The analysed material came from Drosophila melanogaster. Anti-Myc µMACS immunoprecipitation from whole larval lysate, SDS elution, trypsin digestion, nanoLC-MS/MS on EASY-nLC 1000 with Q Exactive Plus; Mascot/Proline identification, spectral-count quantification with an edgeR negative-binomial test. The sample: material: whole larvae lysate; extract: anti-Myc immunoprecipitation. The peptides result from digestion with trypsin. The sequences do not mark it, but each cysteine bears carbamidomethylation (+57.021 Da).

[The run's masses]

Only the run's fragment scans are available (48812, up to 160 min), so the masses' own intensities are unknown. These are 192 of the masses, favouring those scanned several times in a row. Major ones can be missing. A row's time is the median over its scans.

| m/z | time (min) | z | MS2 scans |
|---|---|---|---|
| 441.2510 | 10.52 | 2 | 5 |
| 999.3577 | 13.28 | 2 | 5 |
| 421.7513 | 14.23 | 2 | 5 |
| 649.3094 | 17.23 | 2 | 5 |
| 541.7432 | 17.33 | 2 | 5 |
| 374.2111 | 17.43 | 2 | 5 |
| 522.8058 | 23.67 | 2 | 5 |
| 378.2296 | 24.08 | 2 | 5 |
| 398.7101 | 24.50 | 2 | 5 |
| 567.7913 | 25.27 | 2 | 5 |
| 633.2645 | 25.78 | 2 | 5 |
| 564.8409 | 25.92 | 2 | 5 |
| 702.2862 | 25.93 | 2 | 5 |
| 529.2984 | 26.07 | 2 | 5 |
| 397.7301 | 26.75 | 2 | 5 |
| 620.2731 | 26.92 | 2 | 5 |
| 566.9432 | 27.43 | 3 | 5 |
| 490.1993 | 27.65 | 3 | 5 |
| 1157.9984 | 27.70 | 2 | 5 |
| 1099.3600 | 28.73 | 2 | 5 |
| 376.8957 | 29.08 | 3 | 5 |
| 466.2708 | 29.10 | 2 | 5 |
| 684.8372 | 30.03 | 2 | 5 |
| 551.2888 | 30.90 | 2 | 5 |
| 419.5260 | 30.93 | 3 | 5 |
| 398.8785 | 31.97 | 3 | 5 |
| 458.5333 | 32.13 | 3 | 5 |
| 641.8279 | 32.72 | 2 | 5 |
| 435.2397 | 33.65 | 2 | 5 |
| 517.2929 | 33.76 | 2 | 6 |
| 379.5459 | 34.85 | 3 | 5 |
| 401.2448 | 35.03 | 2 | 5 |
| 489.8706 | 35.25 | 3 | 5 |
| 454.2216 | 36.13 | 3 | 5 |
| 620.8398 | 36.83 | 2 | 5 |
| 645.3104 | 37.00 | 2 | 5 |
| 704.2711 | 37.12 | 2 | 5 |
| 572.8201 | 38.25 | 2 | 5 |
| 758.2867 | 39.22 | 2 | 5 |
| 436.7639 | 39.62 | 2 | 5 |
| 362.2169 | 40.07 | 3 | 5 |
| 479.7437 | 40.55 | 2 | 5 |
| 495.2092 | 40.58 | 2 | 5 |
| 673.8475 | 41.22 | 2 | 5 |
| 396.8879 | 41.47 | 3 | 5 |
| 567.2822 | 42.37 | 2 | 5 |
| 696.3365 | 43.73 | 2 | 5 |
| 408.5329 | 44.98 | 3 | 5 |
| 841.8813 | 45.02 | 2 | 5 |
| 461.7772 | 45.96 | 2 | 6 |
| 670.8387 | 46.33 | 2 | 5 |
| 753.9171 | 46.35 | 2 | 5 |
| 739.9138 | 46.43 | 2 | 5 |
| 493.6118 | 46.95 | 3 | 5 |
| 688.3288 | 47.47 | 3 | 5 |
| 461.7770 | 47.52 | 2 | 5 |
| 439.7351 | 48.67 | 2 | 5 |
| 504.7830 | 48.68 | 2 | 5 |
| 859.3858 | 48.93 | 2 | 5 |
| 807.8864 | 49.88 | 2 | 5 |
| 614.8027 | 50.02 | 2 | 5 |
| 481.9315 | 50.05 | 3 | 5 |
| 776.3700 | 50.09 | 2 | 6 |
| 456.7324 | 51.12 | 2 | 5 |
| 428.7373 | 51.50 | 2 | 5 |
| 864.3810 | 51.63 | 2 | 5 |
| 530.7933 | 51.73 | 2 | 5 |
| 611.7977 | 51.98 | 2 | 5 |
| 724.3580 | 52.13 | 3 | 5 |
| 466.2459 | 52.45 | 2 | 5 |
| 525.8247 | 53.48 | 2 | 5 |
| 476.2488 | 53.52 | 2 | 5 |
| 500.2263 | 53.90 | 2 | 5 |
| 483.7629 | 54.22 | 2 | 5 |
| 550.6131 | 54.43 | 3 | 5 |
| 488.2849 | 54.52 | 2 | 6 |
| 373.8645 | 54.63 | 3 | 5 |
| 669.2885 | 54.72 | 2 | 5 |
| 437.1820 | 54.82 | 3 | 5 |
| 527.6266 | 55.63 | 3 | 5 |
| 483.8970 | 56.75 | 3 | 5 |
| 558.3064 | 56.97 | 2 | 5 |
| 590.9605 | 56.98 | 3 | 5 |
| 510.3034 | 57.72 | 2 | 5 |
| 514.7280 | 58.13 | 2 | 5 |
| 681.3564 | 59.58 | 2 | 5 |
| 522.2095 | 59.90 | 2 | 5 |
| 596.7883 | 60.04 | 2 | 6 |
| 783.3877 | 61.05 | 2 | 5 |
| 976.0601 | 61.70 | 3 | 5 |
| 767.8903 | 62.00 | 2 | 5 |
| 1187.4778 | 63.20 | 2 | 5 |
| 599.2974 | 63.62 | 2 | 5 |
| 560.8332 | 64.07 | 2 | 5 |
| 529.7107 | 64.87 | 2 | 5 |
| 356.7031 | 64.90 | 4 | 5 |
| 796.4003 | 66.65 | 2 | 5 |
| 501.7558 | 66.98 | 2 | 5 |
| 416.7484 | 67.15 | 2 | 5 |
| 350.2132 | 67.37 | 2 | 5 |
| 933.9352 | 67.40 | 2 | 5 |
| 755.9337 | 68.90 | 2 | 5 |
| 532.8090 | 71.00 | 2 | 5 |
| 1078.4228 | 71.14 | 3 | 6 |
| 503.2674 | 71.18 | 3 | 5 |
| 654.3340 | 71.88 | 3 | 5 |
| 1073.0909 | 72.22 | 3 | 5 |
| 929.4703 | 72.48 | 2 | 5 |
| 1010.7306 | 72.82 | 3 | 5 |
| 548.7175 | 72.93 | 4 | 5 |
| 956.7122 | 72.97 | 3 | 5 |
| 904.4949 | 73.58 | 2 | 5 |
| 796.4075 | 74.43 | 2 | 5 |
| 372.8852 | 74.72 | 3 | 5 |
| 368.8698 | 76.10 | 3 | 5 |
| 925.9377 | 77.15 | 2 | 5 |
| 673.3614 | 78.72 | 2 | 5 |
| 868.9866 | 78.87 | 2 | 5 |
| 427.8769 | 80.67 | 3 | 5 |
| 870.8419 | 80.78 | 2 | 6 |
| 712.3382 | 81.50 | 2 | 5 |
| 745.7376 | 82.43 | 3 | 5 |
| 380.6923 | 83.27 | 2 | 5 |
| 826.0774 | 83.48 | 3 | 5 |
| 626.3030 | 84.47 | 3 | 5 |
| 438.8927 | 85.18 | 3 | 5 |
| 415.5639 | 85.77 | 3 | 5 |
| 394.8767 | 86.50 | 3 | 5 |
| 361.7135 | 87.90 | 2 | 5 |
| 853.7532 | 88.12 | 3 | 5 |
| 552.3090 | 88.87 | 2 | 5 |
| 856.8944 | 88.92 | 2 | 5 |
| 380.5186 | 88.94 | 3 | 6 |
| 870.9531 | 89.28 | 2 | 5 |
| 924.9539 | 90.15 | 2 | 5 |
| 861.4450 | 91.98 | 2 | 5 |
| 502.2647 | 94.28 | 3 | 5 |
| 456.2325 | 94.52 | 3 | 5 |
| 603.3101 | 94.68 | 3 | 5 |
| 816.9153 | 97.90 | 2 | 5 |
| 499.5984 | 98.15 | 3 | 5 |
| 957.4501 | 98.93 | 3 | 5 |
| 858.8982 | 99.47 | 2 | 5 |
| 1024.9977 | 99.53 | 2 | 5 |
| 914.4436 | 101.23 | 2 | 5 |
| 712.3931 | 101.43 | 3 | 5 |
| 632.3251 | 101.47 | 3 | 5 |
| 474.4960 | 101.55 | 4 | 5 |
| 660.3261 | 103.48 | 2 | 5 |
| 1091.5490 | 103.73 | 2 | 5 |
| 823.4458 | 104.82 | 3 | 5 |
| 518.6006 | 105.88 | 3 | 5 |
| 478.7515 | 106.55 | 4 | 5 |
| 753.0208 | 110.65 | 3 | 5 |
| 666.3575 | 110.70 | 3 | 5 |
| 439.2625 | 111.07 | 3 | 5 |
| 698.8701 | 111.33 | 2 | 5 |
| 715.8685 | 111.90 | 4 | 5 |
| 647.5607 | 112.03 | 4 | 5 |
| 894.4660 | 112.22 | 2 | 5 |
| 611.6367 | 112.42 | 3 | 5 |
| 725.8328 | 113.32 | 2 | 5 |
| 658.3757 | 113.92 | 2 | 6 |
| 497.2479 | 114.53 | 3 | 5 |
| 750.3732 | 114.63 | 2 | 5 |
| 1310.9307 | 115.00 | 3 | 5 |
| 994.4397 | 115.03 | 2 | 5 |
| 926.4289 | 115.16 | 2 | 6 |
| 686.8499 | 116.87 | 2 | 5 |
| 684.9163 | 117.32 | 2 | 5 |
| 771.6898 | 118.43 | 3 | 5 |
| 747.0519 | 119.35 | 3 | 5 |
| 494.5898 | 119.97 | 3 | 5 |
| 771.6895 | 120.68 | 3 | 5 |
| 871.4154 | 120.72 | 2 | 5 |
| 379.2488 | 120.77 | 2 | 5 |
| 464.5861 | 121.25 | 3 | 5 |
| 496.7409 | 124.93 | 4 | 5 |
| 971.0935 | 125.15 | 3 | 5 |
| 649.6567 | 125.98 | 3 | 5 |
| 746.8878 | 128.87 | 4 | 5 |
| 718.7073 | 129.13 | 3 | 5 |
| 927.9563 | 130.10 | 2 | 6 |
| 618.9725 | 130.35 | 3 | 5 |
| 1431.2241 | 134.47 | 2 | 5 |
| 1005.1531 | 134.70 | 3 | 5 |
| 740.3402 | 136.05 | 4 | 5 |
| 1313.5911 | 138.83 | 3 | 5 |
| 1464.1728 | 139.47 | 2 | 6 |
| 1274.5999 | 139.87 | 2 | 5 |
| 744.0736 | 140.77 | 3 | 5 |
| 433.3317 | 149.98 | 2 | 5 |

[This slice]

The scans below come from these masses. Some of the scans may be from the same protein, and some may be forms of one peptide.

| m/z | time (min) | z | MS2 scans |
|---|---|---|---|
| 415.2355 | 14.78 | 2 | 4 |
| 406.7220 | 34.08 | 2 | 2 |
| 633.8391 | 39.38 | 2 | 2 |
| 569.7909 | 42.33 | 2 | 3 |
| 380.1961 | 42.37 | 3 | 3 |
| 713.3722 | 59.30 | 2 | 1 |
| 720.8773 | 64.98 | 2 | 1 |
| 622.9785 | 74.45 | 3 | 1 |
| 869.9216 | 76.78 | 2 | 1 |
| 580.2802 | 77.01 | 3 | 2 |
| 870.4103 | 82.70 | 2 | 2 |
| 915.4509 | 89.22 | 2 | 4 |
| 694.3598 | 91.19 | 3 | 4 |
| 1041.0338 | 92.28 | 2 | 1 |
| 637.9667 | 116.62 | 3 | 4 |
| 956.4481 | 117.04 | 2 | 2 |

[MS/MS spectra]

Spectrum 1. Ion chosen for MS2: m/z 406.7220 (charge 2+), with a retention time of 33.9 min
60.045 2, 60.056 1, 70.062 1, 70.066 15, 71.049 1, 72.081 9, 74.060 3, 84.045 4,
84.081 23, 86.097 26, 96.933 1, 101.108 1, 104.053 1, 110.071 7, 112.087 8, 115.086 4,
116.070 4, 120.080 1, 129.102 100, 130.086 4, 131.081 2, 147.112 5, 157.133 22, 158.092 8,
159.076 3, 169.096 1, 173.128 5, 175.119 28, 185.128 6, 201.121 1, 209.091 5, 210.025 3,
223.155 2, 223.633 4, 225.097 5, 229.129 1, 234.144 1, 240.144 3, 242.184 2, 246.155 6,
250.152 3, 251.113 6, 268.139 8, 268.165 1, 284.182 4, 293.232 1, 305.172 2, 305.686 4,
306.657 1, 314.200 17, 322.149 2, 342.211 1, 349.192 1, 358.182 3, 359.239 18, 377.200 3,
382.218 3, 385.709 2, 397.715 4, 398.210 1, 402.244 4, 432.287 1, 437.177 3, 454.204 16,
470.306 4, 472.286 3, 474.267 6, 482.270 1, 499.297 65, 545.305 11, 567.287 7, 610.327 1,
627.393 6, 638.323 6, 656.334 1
Interpretation: (pyro)-QRADLAR (confidence 0.99)
Marked peaks: a1 at 84.045 | Imm-L/I at 86.097 | Imm-R-NH3 at 112.087 | y1-NH3 at 158.092 | y1 at 175.119 | y2-NH3 at 229.129 | a2 at 240.144 | y2 at 246.155 | b2-NH3 at 251.113 | b2 at 268.139 | b3-NH3 at 322.149 | y3-NH3 at 342.211 | y3 at 359.239 | p-H2O 2+ at 397.715 | p-NH3 2+ at 398.210 | b4-NH3 at 437.177 | b4 at 454.204 | y4 at 474.267 | y5 at 545.305 | b5 at 567.287 | a6 at 610.327 | b6 at 638.323

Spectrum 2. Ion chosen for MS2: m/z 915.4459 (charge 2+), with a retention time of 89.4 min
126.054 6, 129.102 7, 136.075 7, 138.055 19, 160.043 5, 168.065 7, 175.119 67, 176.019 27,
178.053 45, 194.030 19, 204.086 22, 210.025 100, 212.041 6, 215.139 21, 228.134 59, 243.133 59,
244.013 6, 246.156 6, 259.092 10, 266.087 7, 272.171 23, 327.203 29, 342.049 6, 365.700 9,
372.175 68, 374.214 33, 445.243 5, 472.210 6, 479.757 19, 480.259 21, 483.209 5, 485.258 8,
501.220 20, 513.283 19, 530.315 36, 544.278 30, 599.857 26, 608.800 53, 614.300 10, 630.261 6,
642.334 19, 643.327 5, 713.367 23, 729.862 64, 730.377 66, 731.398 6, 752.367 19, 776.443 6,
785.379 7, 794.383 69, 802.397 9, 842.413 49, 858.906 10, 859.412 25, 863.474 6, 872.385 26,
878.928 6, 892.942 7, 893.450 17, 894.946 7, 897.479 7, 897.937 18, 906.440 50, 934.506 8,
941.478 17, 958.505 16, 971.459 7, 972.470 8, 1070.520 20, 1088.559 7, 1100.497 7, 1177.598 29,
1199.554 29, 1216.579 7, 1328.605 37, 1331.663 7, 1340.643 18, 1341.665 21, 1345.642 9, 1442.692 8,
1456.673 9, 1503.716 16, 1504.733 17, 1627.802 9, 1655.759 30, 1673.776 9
Interpretation: IEELEEEVEAERQAR (confidence 0.99)
Marked peaks: y1 at 175.119 | a2 at 215.139 | b2 at 243.133 | y2 at 246.156 | internal EE at 259.092 | b3 at 372.175 | y3 at 374.214 | y8 2+ at 479.757 | y8 2+ isotope at 480.259 | b4 at 485.258 | internal EELE at 501.220 | y4-NH3 at 513.283 | y4 at 530.315 | y9 2+ at 544.278 | y10 2+ at 608.800 | b5 at 614.300 | y5-NH3 at 642.334 | y6-NH3 at 713.367 | y12 2+ at 729.862 | y13-H2O 2+ at 785.379 | y13 2+ at 794.383 | y7-NH3 at 842.413 | y14 2+ at 858.906 | b7 at 872.385 | p-H2O 2+ at 906.440 | y8-NH3 at 941.478 | y8 at 958.505 | b8 at 971.459 | b8 isotope at 972.470 | y9-NH3 at 1070.520 | b9 at 1100.497 | y10-NH3 at 1199.554 | y10 at 1216.579 | y11-NH3 at 1328.605 | y11 at 1345.642 | b12 at 1456.673 | b14 at 1655.759

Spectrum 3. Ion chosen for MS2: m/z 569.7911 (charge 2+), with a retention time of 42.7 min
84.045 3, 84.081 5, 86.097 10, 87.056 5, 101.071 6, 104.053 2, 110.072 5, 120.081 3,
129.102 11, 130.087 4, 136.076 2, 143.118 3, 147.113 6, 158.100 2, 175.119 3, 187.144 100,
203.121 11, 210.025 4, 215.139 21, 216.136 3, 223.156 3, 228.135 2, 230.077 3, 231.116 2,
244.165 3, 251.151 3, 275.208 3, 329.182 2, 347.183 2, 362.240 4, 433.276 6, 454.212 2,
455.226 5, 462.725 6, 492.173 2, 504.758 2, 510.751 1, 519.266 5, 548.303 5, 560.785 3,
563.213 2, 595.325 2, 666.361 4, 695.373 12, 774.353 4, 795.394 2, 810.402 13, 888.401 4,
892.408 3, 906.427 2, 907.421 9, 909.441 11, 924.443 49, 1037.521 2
Interpretation: TLNDFDASKK (confidence 0.99)
Marked peaks: Imm-K-NH3 at 84.081 | Imm-L/I at 86.097 | Imm-N at 87.056 | Imm-F at 120.081 | y1-H2O at 129.102 | y1-NH3 at 130.087 | y1 at 147.113 | a2 at 187.144 | b2 at 215.139 | internal SK at 216.136 | internal LN at 228.135 | internal ND at 230.077 | y2 at 275.208 | b3 at 329.182 | y3 at 362.240 | y4 at 433.276 | y8-NH3 2+ at 454.212 | y8 2+ at 462.725 | internal NDFD at 492.173 | y9-NH3 2+ at 510.751 | y9 2+ at 519.266 | y5 at 548.303 | p-H2O 2+ at 560.785 | y6 at 695.373 | y7 at 810.402 | y8-H2O at 906.427 | y8-NH3 at 907.421 | y8 at 924.443 | y9 at 1037.521

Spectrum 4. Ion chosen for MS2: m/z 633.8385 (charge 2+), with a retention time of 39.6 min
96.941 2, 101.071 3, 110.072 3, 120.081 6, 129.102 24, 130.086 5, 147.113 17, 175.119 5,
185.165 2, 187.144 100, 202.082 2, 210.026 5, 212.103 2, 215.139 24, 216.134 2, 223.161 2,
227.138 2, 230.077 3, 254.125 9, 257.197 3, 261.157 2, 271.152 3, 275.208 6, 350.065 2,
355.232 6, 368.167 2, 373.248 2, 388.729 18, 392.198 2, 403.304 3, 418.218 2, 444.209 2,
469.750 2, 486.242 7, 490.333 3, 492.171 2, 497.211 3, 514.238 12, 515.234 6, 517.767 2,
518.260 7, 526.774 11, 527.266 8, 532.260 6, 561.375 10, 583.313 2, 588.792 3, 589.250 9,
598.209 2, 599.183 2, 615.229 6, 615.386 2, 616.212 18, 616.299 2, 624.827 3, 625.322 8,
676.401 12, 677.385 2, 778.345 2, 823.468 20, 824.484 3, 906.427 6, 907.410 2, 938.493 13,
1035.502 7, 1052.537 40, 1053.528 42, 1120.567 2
Compared with scan 3, the neutral mass is about 128.09 Da heavier. Shared peaks include scan 3's b2, y1 and y2. Shifted by that mass: scan 3's y3 to 490.333 (y4 here), y4 to 561.375 (y5 here), y5 to 676.401 (y6 here), y6 to 823.468 (y7 here), y7 to 938.493 (y8 here).
Interpretation: TLNDFDASKKK (confidence 0.99)
Marked peaks: Imm-F at 120.081 | y1-H2O at 129.102 | y1-NH3 at 130.086 | y1 at 147.113 | a2 at 187.144 | internal ND-CO at 202.082 | b2 at 215.139 | internal SK at 216.134 | internal ND at 230.077 | y2-H2O at 257.197 | y2 at 275.208 | y3 at 403.304 | b4 at 444.209 | y8 2+ at 469.750 | y4 at 490.333 | internal NDFD at 492.171 | y9-H2O 2+ at 517.767 | y9-NH3 2+ at 518.260 | y9 2+ at 526.774 | y5 at 561.375 | y10 2+ at 583.313 | p-H2O 2+ at 624.827 | p-NH3 2+ at 625.322 | y6 at 676.401 | y7 at 823.468 | y8 at 938.493 | y9-NH3 at 1035.502 | y9 at 1052.537 | b10 at 1120.567

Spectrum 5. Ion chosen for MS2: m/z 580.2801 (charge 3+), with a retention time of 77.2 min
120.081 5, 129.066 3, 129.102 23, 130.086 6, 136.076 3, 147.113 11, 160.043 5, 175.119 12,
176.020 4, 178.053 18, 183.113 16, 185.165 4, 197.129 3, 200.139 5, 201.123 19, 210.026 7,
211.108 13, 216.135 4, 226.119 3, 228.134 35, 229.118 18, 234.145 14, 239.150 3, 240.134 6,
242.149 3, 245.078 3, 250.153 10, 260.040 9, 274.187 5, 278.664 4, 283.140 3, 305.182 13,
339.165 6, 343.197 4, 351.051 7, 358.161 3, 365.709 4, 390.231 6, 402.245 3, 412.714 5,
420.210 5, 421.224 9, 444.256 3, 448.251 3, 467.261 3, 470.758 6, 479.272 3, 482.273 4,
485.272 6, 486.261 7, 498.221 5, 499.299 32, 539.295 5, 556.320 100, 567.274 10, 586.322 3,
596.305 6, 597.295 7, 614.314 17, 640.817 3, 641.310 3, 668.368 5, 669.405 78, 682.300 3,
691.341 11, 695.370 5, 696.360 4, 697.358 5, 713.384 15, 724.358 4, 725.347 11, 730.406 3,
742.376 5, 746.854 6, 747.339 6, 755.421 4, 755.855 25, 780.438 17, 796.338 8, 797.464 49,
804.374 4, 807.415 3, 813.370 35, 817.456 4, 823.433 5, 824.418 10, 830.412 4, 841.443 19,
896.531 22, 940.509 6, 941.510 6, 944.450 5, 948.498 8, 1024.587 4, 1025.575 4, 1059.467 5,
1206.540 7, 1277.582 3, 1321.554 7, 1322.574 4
Interpretation: LDETNRTLNDFDASK (confidence 0.99)
Marked peaks: Imm-F at 120.081 | y1-H2O at 129.102 | y1-NH3 at 130.086 | y1 at 147.113 | a2 at 201.123 | b2-H2O at 211.108 | y2-H2O at 216.135 | b2 at 229.118 | y2 at 234.145 | y3 at 305.182 | b3 at 358.161 | y4 at 420.210 | y5 at 567.274 | y11 2+ at 640.817 | y6 at 682.300 | y12 2+ at 691.341 | y13-H2O 2+ at 746.854 | y13-NH3 2+ at 747.339 | y13 2+ at 755.855 | y7 at 796.338 | y14-H2O 2+ at 804.374 | y14 2+ at 813.370 | b7 at 830.412
Likely co-fragmented peptide: VQKEEVQVQLGPQVR (3+, m/z 579.66): y1 at 175.119 | b2 at 228.134 | y2 at 274.187 | y3 at 402.245 | b4 at 485.272 | y4 at 499.299 | y5 at 556.320 | b5 at 614.314 | y6 at 669.405 | b6 at 713.384 | y7 at 797.464 | b7 at 841.443 | y8 at 896.531 | b8 at 940.509 | y9 at 1024.587

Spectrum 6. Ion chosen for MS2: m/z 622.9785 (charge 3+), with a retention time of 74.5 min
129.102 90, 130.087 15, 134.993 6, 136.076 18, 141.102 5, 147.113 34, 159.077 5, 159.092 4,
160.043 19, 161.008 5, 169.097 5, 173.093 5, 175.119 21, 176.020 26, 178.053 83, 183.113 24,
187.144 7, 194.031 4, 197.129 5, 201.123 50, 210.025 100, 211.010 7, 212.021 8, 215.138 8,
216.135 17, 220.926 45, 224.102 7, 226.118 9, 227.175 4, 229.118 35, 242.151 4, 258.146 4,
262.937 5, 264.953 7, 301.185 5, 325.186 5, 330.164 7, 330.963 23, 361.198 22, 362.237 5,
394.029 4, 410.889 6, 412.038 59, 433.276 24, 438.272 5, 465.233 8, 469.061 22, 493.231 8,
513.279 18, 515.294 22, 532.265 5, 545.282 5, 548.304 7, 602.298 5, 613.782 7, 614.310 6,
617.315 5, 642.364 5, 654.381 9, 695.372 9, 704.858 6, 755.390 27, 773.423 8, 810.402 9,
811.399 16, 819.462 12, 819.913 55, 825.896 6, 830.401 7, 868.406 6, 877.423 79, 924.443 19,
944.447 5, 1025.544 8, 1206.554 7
Compared with scan 5, this peptide measures about 128.10 Da heavier. Shared peaks include scan 5's b2, b7 and y1. Shifted by that mass: scan 5's y2 to 362.237 (y3 here), y3 to 433.276 (y4 here), y4 to 548.304 (y5 here), y5 to 695.372 (y6 here), y6 to 810.402 (y7 here).
Interpretation: LDETNRTLNDFDASKK (confidence 0.99)
Marked peaks: y1-H2O at 129.102 | y1-NH3 at 130.087 | y1 at 147.113 | a2 at 201.123 | b2 at 229.118 | a3 at 330.164 | y3 at 362.237 | y4 at 433.276 | y5 at 548.304 | y6 at 695.372 | y12 2+ at 704.858 | y13 2+ at 755.390 | y7 at 810.402 | y14-NH3 2+ at 811.399 | y14 2+ at 819.913 | b7 at 830.401 | y15-H2O 2+ at 868.406 | y15 2+ at 877.423 | y8 at 924.443

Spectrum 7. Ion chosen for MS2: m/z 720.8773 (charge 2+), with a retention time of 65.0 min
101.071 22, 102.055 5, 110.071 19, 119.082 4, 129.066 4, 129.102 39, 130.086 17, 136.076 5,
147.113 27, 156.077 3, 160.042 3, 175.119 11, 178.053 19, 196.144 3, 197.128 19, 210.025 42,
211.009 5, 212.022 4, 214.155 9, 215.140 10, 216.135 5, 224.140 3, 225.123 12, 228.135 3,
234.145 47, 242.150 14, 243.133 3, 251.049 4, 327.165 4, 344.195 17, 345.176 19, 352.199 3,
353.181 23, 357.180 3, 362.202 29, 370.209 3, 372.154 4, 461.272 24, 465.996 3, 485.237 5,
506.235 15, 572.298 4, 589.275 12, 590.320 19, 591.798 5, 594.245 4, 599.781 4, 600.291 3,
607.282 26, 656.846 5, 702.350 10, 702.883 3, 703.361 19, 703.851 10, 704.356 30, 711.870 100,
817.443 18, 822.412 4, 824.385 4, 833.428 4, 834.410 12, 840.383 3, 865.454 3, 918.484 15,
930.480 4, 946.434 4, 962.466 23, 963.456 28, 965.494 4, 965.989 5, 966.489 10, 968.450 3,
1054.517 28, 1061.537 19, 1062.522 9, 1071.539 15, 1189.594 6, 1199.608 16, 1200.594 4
Interpretation: QLQH(ox)TLNEVQSK (confidence 0.90)
Marked peaks: a1 at 101.071 | Imm-E at 102.055 | Imm-H at 110.071 | y1-H2O at 129.102 | y1-NH3 at 130.086 | y1 at 147.113 | internal TL-H2O at 197.128 | a2 at 214.155 | internal TL at 215.140 | y2-H2O at 216.135 | b2-H2O at 224.140 | b2-NH3 at 225.123 | internal LN at 228.135 | y2 at 234.145 | b2 at 242.150 | y3-H2O at 344.195 | y3-NH3 at 345.176 | b3-H2O at 352.199 | b3-NH3 at 353.181 | y3 at 362.202 | b3 at 370.209 | y4 at 461.272 | b4-NH3 at 506.235 | y5-H2O at 572.298 | y5 at 590.320 | y10-NH3 2+ at 591.798 | b5-NH3 at 607.282 | y11 2+ at 656.846 | y6 at 704.356 | p-H2O 2+ at 711.870 | y7 at 817.443 | b7-H2O at 833.428 | b7-NH3 at 834.410 | y8 at 918.484 | b8-H2O at 962.466 | b8-NH3 at 963.456 | y9-NH3 at 1054.517 | b9-H2O at 1061.537 | b9-NH3 at 1062.522 | y9 at 1071.539 | b10-H2O at 1189.594 | y10 at 1199.608

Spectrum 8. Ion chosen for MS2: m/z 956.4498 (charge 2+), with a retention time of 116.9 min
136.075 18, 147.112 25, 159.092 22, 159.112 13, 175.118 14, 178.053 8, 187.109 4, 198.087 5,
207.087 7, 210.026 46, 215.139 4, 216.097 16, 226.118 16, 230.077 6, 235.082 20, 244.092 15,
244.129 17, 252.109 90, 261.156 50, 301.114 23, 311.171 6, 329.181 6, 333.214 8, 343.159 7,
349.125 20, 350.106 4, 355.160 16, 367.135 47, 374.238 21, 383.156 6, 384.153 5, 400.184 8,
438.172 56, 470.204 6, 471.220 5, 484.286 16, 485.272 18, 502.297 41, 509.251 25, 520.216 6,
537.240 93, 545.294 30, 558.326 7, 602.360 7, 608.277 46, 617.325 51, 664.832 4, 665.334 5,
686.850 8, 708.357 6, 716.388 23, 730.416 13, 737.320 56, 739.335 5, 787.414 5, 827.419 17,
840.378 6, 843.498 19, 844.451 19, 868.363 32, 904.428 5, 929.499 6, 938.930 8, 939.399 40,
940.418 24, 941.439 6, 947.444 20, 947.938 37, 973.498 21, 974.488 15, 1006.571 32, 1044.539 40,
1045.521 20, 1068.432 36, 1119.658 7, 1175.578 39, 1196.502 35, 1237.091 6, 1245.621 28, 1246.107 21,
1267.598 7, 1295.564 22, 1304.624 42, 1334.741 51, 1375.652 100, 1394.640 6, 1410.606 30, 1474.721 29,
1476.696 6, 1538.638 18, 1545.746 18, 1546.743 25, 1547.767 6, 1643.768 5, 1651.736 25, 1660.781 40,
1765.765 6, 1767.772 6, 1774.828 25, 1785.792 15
Interpretation: HNDAVAEMAEQVDQLNK (confidence 0.99)
Marked peaks: y1 at 147.112 | internal DQ-CO at 216.097 | internal ND at 230.077 | b2-NH3 at 235.082 | internal DQ at 244.092 | y2-NH3 at 244.129 | b2 at 252.109 | y2 at 261.156 | internal NDA at 301.114 | internal QVD at 343.159 | b3-H2O at 349.125 | b3-NH3 at 350.106 | b3 at 367.135 | y3 at 374.238 | internal NDAV at 400.184 | b4 at 438.172 | b9 2+ at 470.204 | internal QVDQ at 471.220 | y4-H2O at 484.286 | y4-NH3 at 485.272 | y4 at 502.297 | b5-NH3 at 520.216 | b5 at 537.240 | b6 at 608.277 | y5 at 617.325 | y6 at 716.388 | b7 at 737.320 | y7-NH3 at 827.419 | y7 at 844.451 | b8 at 868.363 | b9 at 939.399 | p-H2O 2+ at 947.444 | p-NH3 2+ at 947.938 | y8 at 973.498 | y9 at 1044.539 | b10 at 1068.432 | y10 at 1175.578 | b11 at 1196.502 | b12 at 1295.564 | y11 at 1304.624 | y12 at 1375.652 | b13 at 1410.606 | y13 at 1474.721 | b14 at 1538.638 | y14 at 1545.746 | y14 isotope at 1546.743 | y15-NH3 at 1643.768 | b15 at 1651.736 | y15 at 1660.781 | b16 at 1765.765 | y16 at 1774.828

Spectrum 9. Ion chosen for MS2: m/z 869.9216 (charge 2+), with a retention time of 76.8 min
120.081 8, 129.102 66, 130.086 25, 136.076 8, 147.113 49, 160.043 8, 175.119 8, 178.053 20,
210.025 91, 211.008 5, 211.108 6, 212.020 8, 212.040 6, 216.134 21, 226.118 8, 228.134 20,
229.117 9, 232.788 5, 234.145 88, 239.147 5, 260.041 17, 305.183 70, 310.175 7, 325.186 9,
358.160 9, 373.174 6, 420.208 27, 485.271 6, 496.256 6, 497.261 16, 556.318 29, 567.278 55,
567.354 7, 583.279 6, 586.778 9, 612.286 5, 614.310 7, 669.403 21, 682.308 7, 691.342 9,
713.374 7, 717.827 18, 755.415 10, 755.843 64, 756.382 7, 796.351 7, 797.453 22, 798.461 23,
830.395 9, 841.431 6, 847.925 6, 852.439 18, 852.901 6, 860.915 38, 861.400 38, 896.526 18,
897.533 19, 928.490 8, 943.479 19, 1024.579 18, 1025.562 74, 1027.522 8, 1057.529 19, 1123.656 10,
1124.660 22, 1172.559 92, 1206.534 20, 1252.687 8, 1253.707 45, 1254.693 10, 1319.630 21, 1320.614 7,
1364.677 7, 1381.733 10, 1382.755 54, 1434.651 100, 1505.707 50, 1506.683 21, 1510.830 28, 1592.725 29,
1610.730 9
Same neutral mass as scan 5, in a different charge state and at about the same time. The peaks in common include scan 5's y1, y2, y3, y4, y5, y6, y7 and y12 2+.
Interpretation: LDETNRTLNDFDASK (confidence 0.90)
Marked peaks: Imm-F at 120.081 | y1-H2O at 129.102 | y1-NH3 at 130.086 | y1 at 147.113 | b2-H2O at 211.108 | y2-H2O at 216.134 | b2 at 229.117 | y2 at 234.145 | y3 at 305.183 | b3 at 358.160 | y4 at 420.208 | y5 at 567.278 | b10 2+ at 586.778 | y6 at 682.308 | y12 2+ at 691.342 | b12 2+ at 717.827 | y7 at 796.351 | b7 at 830.395 | p-H2O 2+ at 860.915 | p-NH3 2+ at 861.400 | b8 at 943.479 | b9 at 1057.529 | b10 at 1172.559 | b11 at 1319.630 | b12 at 1434.651 | b13 at 1505.707 | b14 at 1592.725
Likely co-fragmented peptide: VQKEEVQVQLGPQVR (2+, m/z 868.99): y1 at 175.119 | b2 at 228.134 | b4 at 485.271 | y5 at 556.318 | y6 at 669.403 | y8 at 896.526 | y10 at 1123.656

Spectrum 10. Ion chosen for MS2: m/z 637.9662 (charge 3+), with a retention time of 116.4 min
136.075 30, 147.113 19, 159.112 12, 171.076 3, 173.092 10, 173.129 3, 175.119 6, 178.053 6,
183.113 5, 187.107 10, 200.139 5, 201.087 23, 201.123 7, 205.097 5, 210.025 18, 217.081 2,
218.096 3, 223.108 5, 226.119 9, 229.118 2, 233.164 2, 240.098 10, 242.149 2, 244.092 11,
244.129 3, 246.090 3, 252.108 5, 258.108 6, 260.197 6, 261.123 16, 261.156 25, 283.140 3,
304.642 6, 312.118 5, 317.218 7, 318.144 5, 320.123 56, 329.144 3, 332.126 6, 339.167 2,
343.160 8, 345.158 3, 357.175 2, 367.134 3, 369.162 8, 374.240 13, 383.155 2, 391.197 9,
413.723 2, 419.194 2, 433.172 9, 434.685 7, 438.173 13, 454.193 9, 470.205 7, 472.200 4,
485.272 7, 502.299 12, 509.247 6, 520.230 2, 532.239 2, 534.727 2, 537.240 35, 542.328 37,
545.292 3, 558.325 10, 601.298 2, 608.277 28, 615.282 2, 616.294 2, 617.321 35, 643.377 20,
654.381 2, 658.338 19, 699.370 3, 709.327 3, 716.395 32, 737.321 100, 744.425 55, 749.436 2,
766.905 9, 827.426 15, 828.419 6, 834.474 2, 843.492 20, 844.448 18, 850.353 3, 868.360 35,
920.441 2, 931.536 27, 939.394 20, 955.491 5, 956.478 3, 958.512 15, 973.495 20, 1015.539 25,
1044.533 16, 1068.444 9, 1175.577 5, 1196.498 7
The same neutral mass as scan 8, at another charge and at about the same time. The peaks in common include that scan's y3, y4, y5, y6, y7, y8, y9 and y10.
Interpretation: HNDAVAEMAEQVDQLNK (confidence 0.99)
Marked peaks: y1 at 147.113 | internal AE-CO at 173.092 | internal AE at 201.087 | internal EQ-H2O at 240.098 | internal QL at 242.149 | internal DQ at 244.092 | y2-NH3 at 244.129 | b2 at 252.108 | internal EQ at 258.108 | y2 at 261.156 | b6 2+ at 304.642 | internal AEQ at 329.144 | internal AEM at 332.126 | internal EQV-H2O at 339.167 | internal QVD at 343.160 | internal EQV at 357.175 | b3 at 367.134 | b7 2+ at 369.162 | y3 at 374.240 | y7-H2O 2+ at 413.723 | b8 2+ at 434.685 | b4 at 438.173 | b9 2+ at 470.205 | internal EQVD at 472.200 | y4-NH3 at 485.272 | y4 at 502.299 | a5 at 509.247 | b10 2+ at 534.727 | b5 at 537.240 | b6 at 608.277 | y5 at 617.321 | y6-NH3 at 699.370 | a7 at 709.327 | y6 at 716.395 | b7 at 737.321 | y7-NH3 at 827.426 | y7 at 844.448 | b8-H2O at 850.353 | b8 at 868.360 | b9 at 939.394 | y8-H2O at 955.491 | y8-NH3 at 956.478 | y8 at 973.495 | y9 at 1044.533 | b10 at 1068.444 | y10 at 1175.577 | b11 at 1196.498

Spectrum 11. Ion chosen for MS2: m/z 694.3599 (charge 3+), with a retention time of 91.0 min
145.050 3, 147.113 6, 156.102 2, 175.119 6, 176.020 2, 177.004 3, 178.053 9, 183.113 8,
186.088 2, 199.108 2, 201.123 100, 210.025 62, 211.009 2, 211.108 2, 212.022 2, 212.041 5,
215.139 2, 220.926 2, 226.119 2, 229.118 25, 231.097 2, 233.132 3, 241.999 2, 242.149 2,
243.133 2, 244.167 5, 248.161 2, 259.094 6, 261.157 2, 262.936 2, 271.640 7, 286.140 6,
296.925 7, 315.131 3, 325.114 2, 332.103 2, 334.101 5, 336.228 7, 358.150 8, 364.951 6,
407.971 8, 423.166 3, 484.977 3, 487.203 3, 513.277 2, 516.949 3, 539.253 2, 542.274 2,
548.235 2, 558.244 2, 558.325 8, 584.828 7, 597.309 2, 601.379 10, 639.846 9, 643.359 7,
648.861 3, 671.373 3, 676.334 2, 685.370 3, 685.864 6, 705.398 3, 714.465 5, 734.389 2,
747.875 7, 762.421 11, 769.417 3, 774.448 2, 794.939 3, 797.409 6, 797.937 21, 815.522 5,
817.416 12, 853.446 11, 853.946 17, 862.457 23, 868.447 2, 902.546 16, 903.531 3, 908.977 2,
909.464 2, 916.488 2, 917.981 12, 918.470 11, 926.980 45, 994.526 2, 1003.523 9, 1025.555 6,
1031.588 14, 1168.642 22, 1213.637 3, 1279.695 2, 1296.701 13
Interpretation: DLEEANIQHESTLANLRK (confidence 0.99)
Marked peaks: y1 at 147.113 | internal AN at 186.088 | a2 at 201.123 | b2-H2O at 211.108 | internal TL at 215.139 | b2 at 229.118 | internal EE-CO at 231.097 | internal IQ at 242.149 | internal LE at 243.133 | internal EE at 259.094 | internal EAN at 315.131 | b4 at 487.203 | b5 at 558.244 | y10 2+ at 584.828 | y5 at 601.379 | y11-H2O 2+ at 639.846 | y11 2+ at 648.861 | y12 2+ at 705.398 | y6 at 714.465 | y13 2+ at 762.421 | y14 2+ at 797.937 | y7 at 815.522 | y15-H2O 2+ at 853.446 | y15-NH3 2+ at 853.946 | y15 2+ at 862.457 | y8 at 902.546 | y16-H2O 2+ at 917.981 | y16-NH3 2+ at 918.470 | y16 2+ at 926.980 | y9 at 1031.588 | y10 at 1168.642 | y11-NH3 at 1279.695 | y11 at 1296.701

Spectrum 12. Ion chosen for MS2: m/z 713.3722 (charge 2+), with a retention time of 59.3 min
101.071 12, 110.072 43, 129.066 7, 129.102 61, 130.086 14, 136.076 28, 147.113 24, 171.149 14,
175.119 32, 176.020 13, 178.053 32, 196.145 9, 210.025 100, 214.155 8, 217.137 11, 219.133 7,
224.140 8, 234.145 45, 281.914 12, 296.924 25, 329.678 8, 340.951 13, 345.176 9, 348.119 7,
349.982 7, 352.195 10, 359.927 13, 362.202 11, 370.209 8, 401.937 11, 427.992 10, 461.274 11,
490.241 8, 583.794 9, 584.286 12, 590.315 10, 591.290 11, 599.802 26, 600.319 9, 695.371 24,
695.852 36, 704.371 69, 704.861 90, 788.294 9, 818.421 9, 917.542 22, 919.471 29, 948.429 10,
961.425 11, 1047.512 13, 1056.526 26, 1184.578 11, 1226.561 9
Relative to scan 7, this peptide measures about 15.01 Da lighter. Recurring here: that scan's b3, y1, y2, y3, y4 and y5. Shifted by that mass: that scan's y9 to 1056.526, y10 to 1184.578.
Interpretation: QLQHTLN(deam)EVQSK (confidence 0.98)
Marked peaks: a1 at 101.071 | Imm-H at 110.072 | y1-H2O at 129.102 | y1-NH3 at 130.086 | y1 at 147.113 | a2 at 214.155 | b2-H2O at 224.140 | y2 at 234.145 | y3-NH3 at 345.176 | b3-H2O at 352.195 | y3 at 362.202 | b3 at 370.209 | y4 at 461.274 | b4-NH3 at 490.241 | y10-H2O 2+ at 583.794 | y10-NH3 2+ at 584.286 | y5 at 590.315 | b5-NH3 at 591.290 | p-H2O 2+ at 704.371 | p-NH3 2+ at 704.861 | y7 at 818.421 | y8 at 919.471 | b8-NH3 at 948.429 | b9-NH3 at 1047.512 | y9 at 1056.526 | y10 at 1184.578

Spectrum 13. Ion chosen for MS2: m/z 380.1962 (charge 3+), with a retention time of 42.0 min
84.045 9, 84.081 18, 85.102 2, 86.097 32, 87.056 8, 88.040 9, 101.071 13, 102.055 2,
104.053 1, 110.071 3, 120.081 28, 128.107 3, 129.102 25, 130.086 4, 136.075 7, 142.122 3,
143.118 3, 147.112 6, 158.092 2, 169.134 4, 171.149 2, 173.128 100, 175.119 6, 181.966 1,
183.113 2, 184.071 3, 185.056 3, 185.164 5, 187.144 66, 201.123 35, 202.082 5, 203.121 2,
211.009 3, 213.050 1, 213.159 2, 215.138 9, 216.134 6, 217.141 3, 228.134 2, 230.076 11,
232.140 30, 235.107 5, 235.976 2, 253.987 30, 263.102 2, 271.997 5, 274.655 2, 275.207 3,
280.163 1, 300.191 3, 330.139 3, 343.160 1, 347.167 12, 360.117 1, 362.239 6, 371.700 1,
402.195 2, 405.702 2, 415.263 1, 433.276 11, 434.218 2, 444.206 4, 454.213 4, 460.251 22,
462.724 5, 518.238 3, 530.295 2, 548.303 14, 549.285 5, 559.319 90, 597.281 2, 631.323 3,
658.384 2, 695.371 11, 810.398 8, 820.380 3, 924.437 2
Same neutral mass as scan 3, in a different charge state. Shared peaks include that scan's y2, y3, y4, y5, y6, y7, y8 and y8 2+.
Interpretation: TLNDFDASKK (confidence 0.99)
Marked peaks: Imm-K-NH3 at 84.081 | Imm-L/I at 86.097 | Imm-N at 87.056 | Imm-D at 88.040 | Imm-F at 120.081 | y1-H2O at 129.102 | y1-NH3 at 130.086 | y1 at 147.112 | a2 at 187.144 | b2 at 215.138 | y4 2+ at 217.141 | y5 2+ at 274.655 | y2 at 275.207 | internal LND at 343.160 | y3 at 362.239 | internal DASK at 402.195 | y7 2+ at 405.702 | y4-H2O at 415.263 | y4 at 433.276 | b4 at 444.206 | y8-NH3 2+ at 454.213 | y8 2+ at 462.724 | y5-H2O at 530.295 | y5 at 548.303 | y6 at 695.371 | y7 at 810.398 | y8 at 924.437
Likely co-fragmented peptide: TVVIDGR (2+, m/z 380.22): y1 at 175.119 | b2 at 201.123 | y2 at 232.140 | b3 at 300.191 | y3 at 347.167 | y4 at 460.251 | y5 at 559.319 | y6 at 658.384

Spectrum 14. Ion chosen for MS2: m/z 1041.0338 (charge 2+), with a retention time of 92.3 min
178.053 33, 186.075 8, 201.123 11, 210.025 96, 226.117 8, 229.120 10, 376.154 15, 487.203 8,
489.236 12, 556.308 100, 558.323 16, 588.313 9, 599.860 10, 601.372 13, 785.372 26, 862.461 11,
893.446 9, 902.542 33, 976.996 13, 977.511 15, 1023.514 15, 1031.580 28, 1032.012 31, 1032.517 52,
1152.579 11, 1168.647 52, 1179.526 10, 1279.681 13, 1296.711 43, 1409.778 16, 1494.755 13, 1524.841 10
The same neutral mass as scan 11, in a different charge state. Shared peaks include that scan's b2, b4, y5, y8, y9, y10, y11 and y15 2+.
Interpretation: DLEEANIQHESTLANLRK (confidence 0.99)
Marked peaks: a2 at 201.123 | b2 at 229.120 | b4 at 487.203 | y5 at 601.372 | b7 at 785.372 | y15 2+ at 862.461 | y8 at 902.542 | y9 at 1031.580 | p-H2O 2+ at 1032.012 | p-NH3 2+ at 1032.517 | y10 at 1168.647 | b10 at 1179.526 | y11-NH3 at 1279.681 | y11 at 1296.711 | y12 at 1409.778

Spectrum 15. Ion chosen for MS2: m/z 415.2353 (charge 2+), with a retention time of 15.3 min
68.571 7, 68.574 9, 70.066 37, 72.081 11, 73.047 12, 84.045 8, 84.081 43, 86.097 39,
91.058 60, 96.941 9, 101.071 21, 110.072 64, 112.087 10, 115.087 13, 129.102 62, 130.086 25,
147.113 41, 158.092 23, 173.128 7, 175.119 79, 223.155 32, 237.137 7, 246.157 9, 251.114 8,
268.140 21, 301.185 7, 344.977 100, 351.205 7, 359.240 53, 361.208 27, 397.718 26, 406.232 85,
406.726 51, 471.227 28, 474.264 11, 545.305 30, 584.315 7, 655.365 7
Against scan 1, the neutral mass is about 17.03 Da heavier. The peaks in common include scan 1's y1, y2, y3, y4 and y5. Shifted by that mass: that scan's b4 to 471.227, b5 to 584.315.
Interpretation: QRADLAR (confidence 0.99)
Marked peaks: Imm-Q-NH3 at 84.045 | Imm-L/I at 86.097 | a1 at 101.071 | Imm-R-NH3 at 112.087 | y1-NH3 at 158.092 | y1 at 175.119 | y2 at 246.157 | b2-NH3 at 268.140 | y6 2+ at 351.205 | y3 at 359.240 | p-H2O 2+ at 406.232 | p-NH3 2+ at 406.726 | b4 at 471.227 | y4 at 474.264 | y5 at 545.305 | b5 at 584.315

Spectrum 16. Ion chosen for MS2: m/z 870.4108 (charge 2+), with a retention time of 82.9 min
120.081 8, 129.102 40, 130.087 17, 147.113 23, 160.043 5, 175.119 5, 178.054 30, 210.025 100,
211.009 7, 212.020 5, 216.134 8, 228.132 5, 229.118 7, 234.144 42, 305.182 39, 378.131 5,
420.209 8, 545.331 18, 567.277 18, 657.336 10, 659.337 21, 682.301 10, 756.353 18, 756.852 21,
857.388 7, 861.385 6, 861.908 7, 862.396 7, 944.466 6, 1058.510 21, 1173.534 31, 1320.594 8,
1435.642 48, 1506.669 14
Against scan 9, this peptide measures about 0.98 Da heavier. Shared peaks include that scan's b2, y1, y2, y3, y4, y5 and y6. Moved by the same mass: scan 9's b8 to 944.466, b9 to 1058.510, b10 to 1173.534, b11 to 1320.594, b12 to 1435.642.
Interpretation: LDETN(deam)RTLNDFDASK (confidence 0.70) / LDETNRTLN(deam)DFDASK (confidence 0.20)
Marked peaks, taking the likeliest candidate: Imm-F at 120.081 | y1-H2O at 129.102 | y1-NH3 at 130.087 | y1 at 147.113 | y2-H2O at 216.134 | internal LN at 228.132 | b2 at 229.118 | y2 at 234.144 | y3 at 305.182 | internal DFD at 378.131 | y4 at 420.209 | y5 at 567.277 | y6 at 682.301 | y13 2+ at 756.353 | y13 2+ isotope at 756.852 | b8 at 944.466 | b9 at 1058.510 | b10 at 1173.534 | b11 at 1320.594 | b12 at 1435.642 | b13 at 1506.669

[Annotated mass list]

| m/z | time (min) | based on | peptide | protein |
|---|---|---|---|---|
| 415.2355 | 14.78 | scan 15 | QRADLAR | Mhc |
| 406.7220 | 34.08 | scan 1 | (pyro)-QRADLAR | Mhc |
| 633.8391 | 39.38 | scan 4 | TLNDFDASKKK | Mhc |
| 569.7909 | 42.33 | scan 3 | TLNDFDASKK | Mhc |
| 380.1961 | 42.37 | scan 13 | TLNDFDASKK | Mhc |
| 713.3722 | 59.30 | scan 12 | QLQHTLN(deam)EVQSK | Mhc |
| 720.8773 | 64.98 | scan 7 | QLQH(ox)TLNEVQSK | Mhc |
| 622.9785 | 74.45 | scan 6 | LDETNRTLNDFDASKK | Mhc |
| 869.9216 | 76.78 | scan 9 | LDETNRTLNDFDASK | Mhc |
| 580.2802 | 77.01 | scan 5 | LDETNRTLNDFDASK | Mhc |
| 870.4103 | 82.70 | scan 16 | LDETN(deam)RTLNDFDASK (site uncertain) | Mhc |
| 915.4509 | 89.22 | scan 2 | IEELEEEVEAERQAR | Mhc |
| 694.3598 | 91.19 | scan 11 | DLEEANIQHESTLANLRK | Mhc |
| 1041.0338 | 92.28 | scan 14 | DLEEANIQHESTLANLRK | Mhc |
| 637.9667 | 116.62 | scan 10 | HNDAVAEMAEQVDQLNK | Mhc |
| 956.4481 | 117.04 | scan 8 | HNDAVAEMAEQVDQLNK | Mhc |

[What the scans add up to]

- Scans 1, 2, 3, 4, 5, 6, 7, 8, 9, 10, 11, 12, 13, 14, 15 and 16: 9 peptides of Myosin heavy chain, muscle (Mhc, P05661). These scans cover residues 1114-1128, 1134-1140, 1176-1193, 1195-1211 and 1250-1278 of its 1962 residues.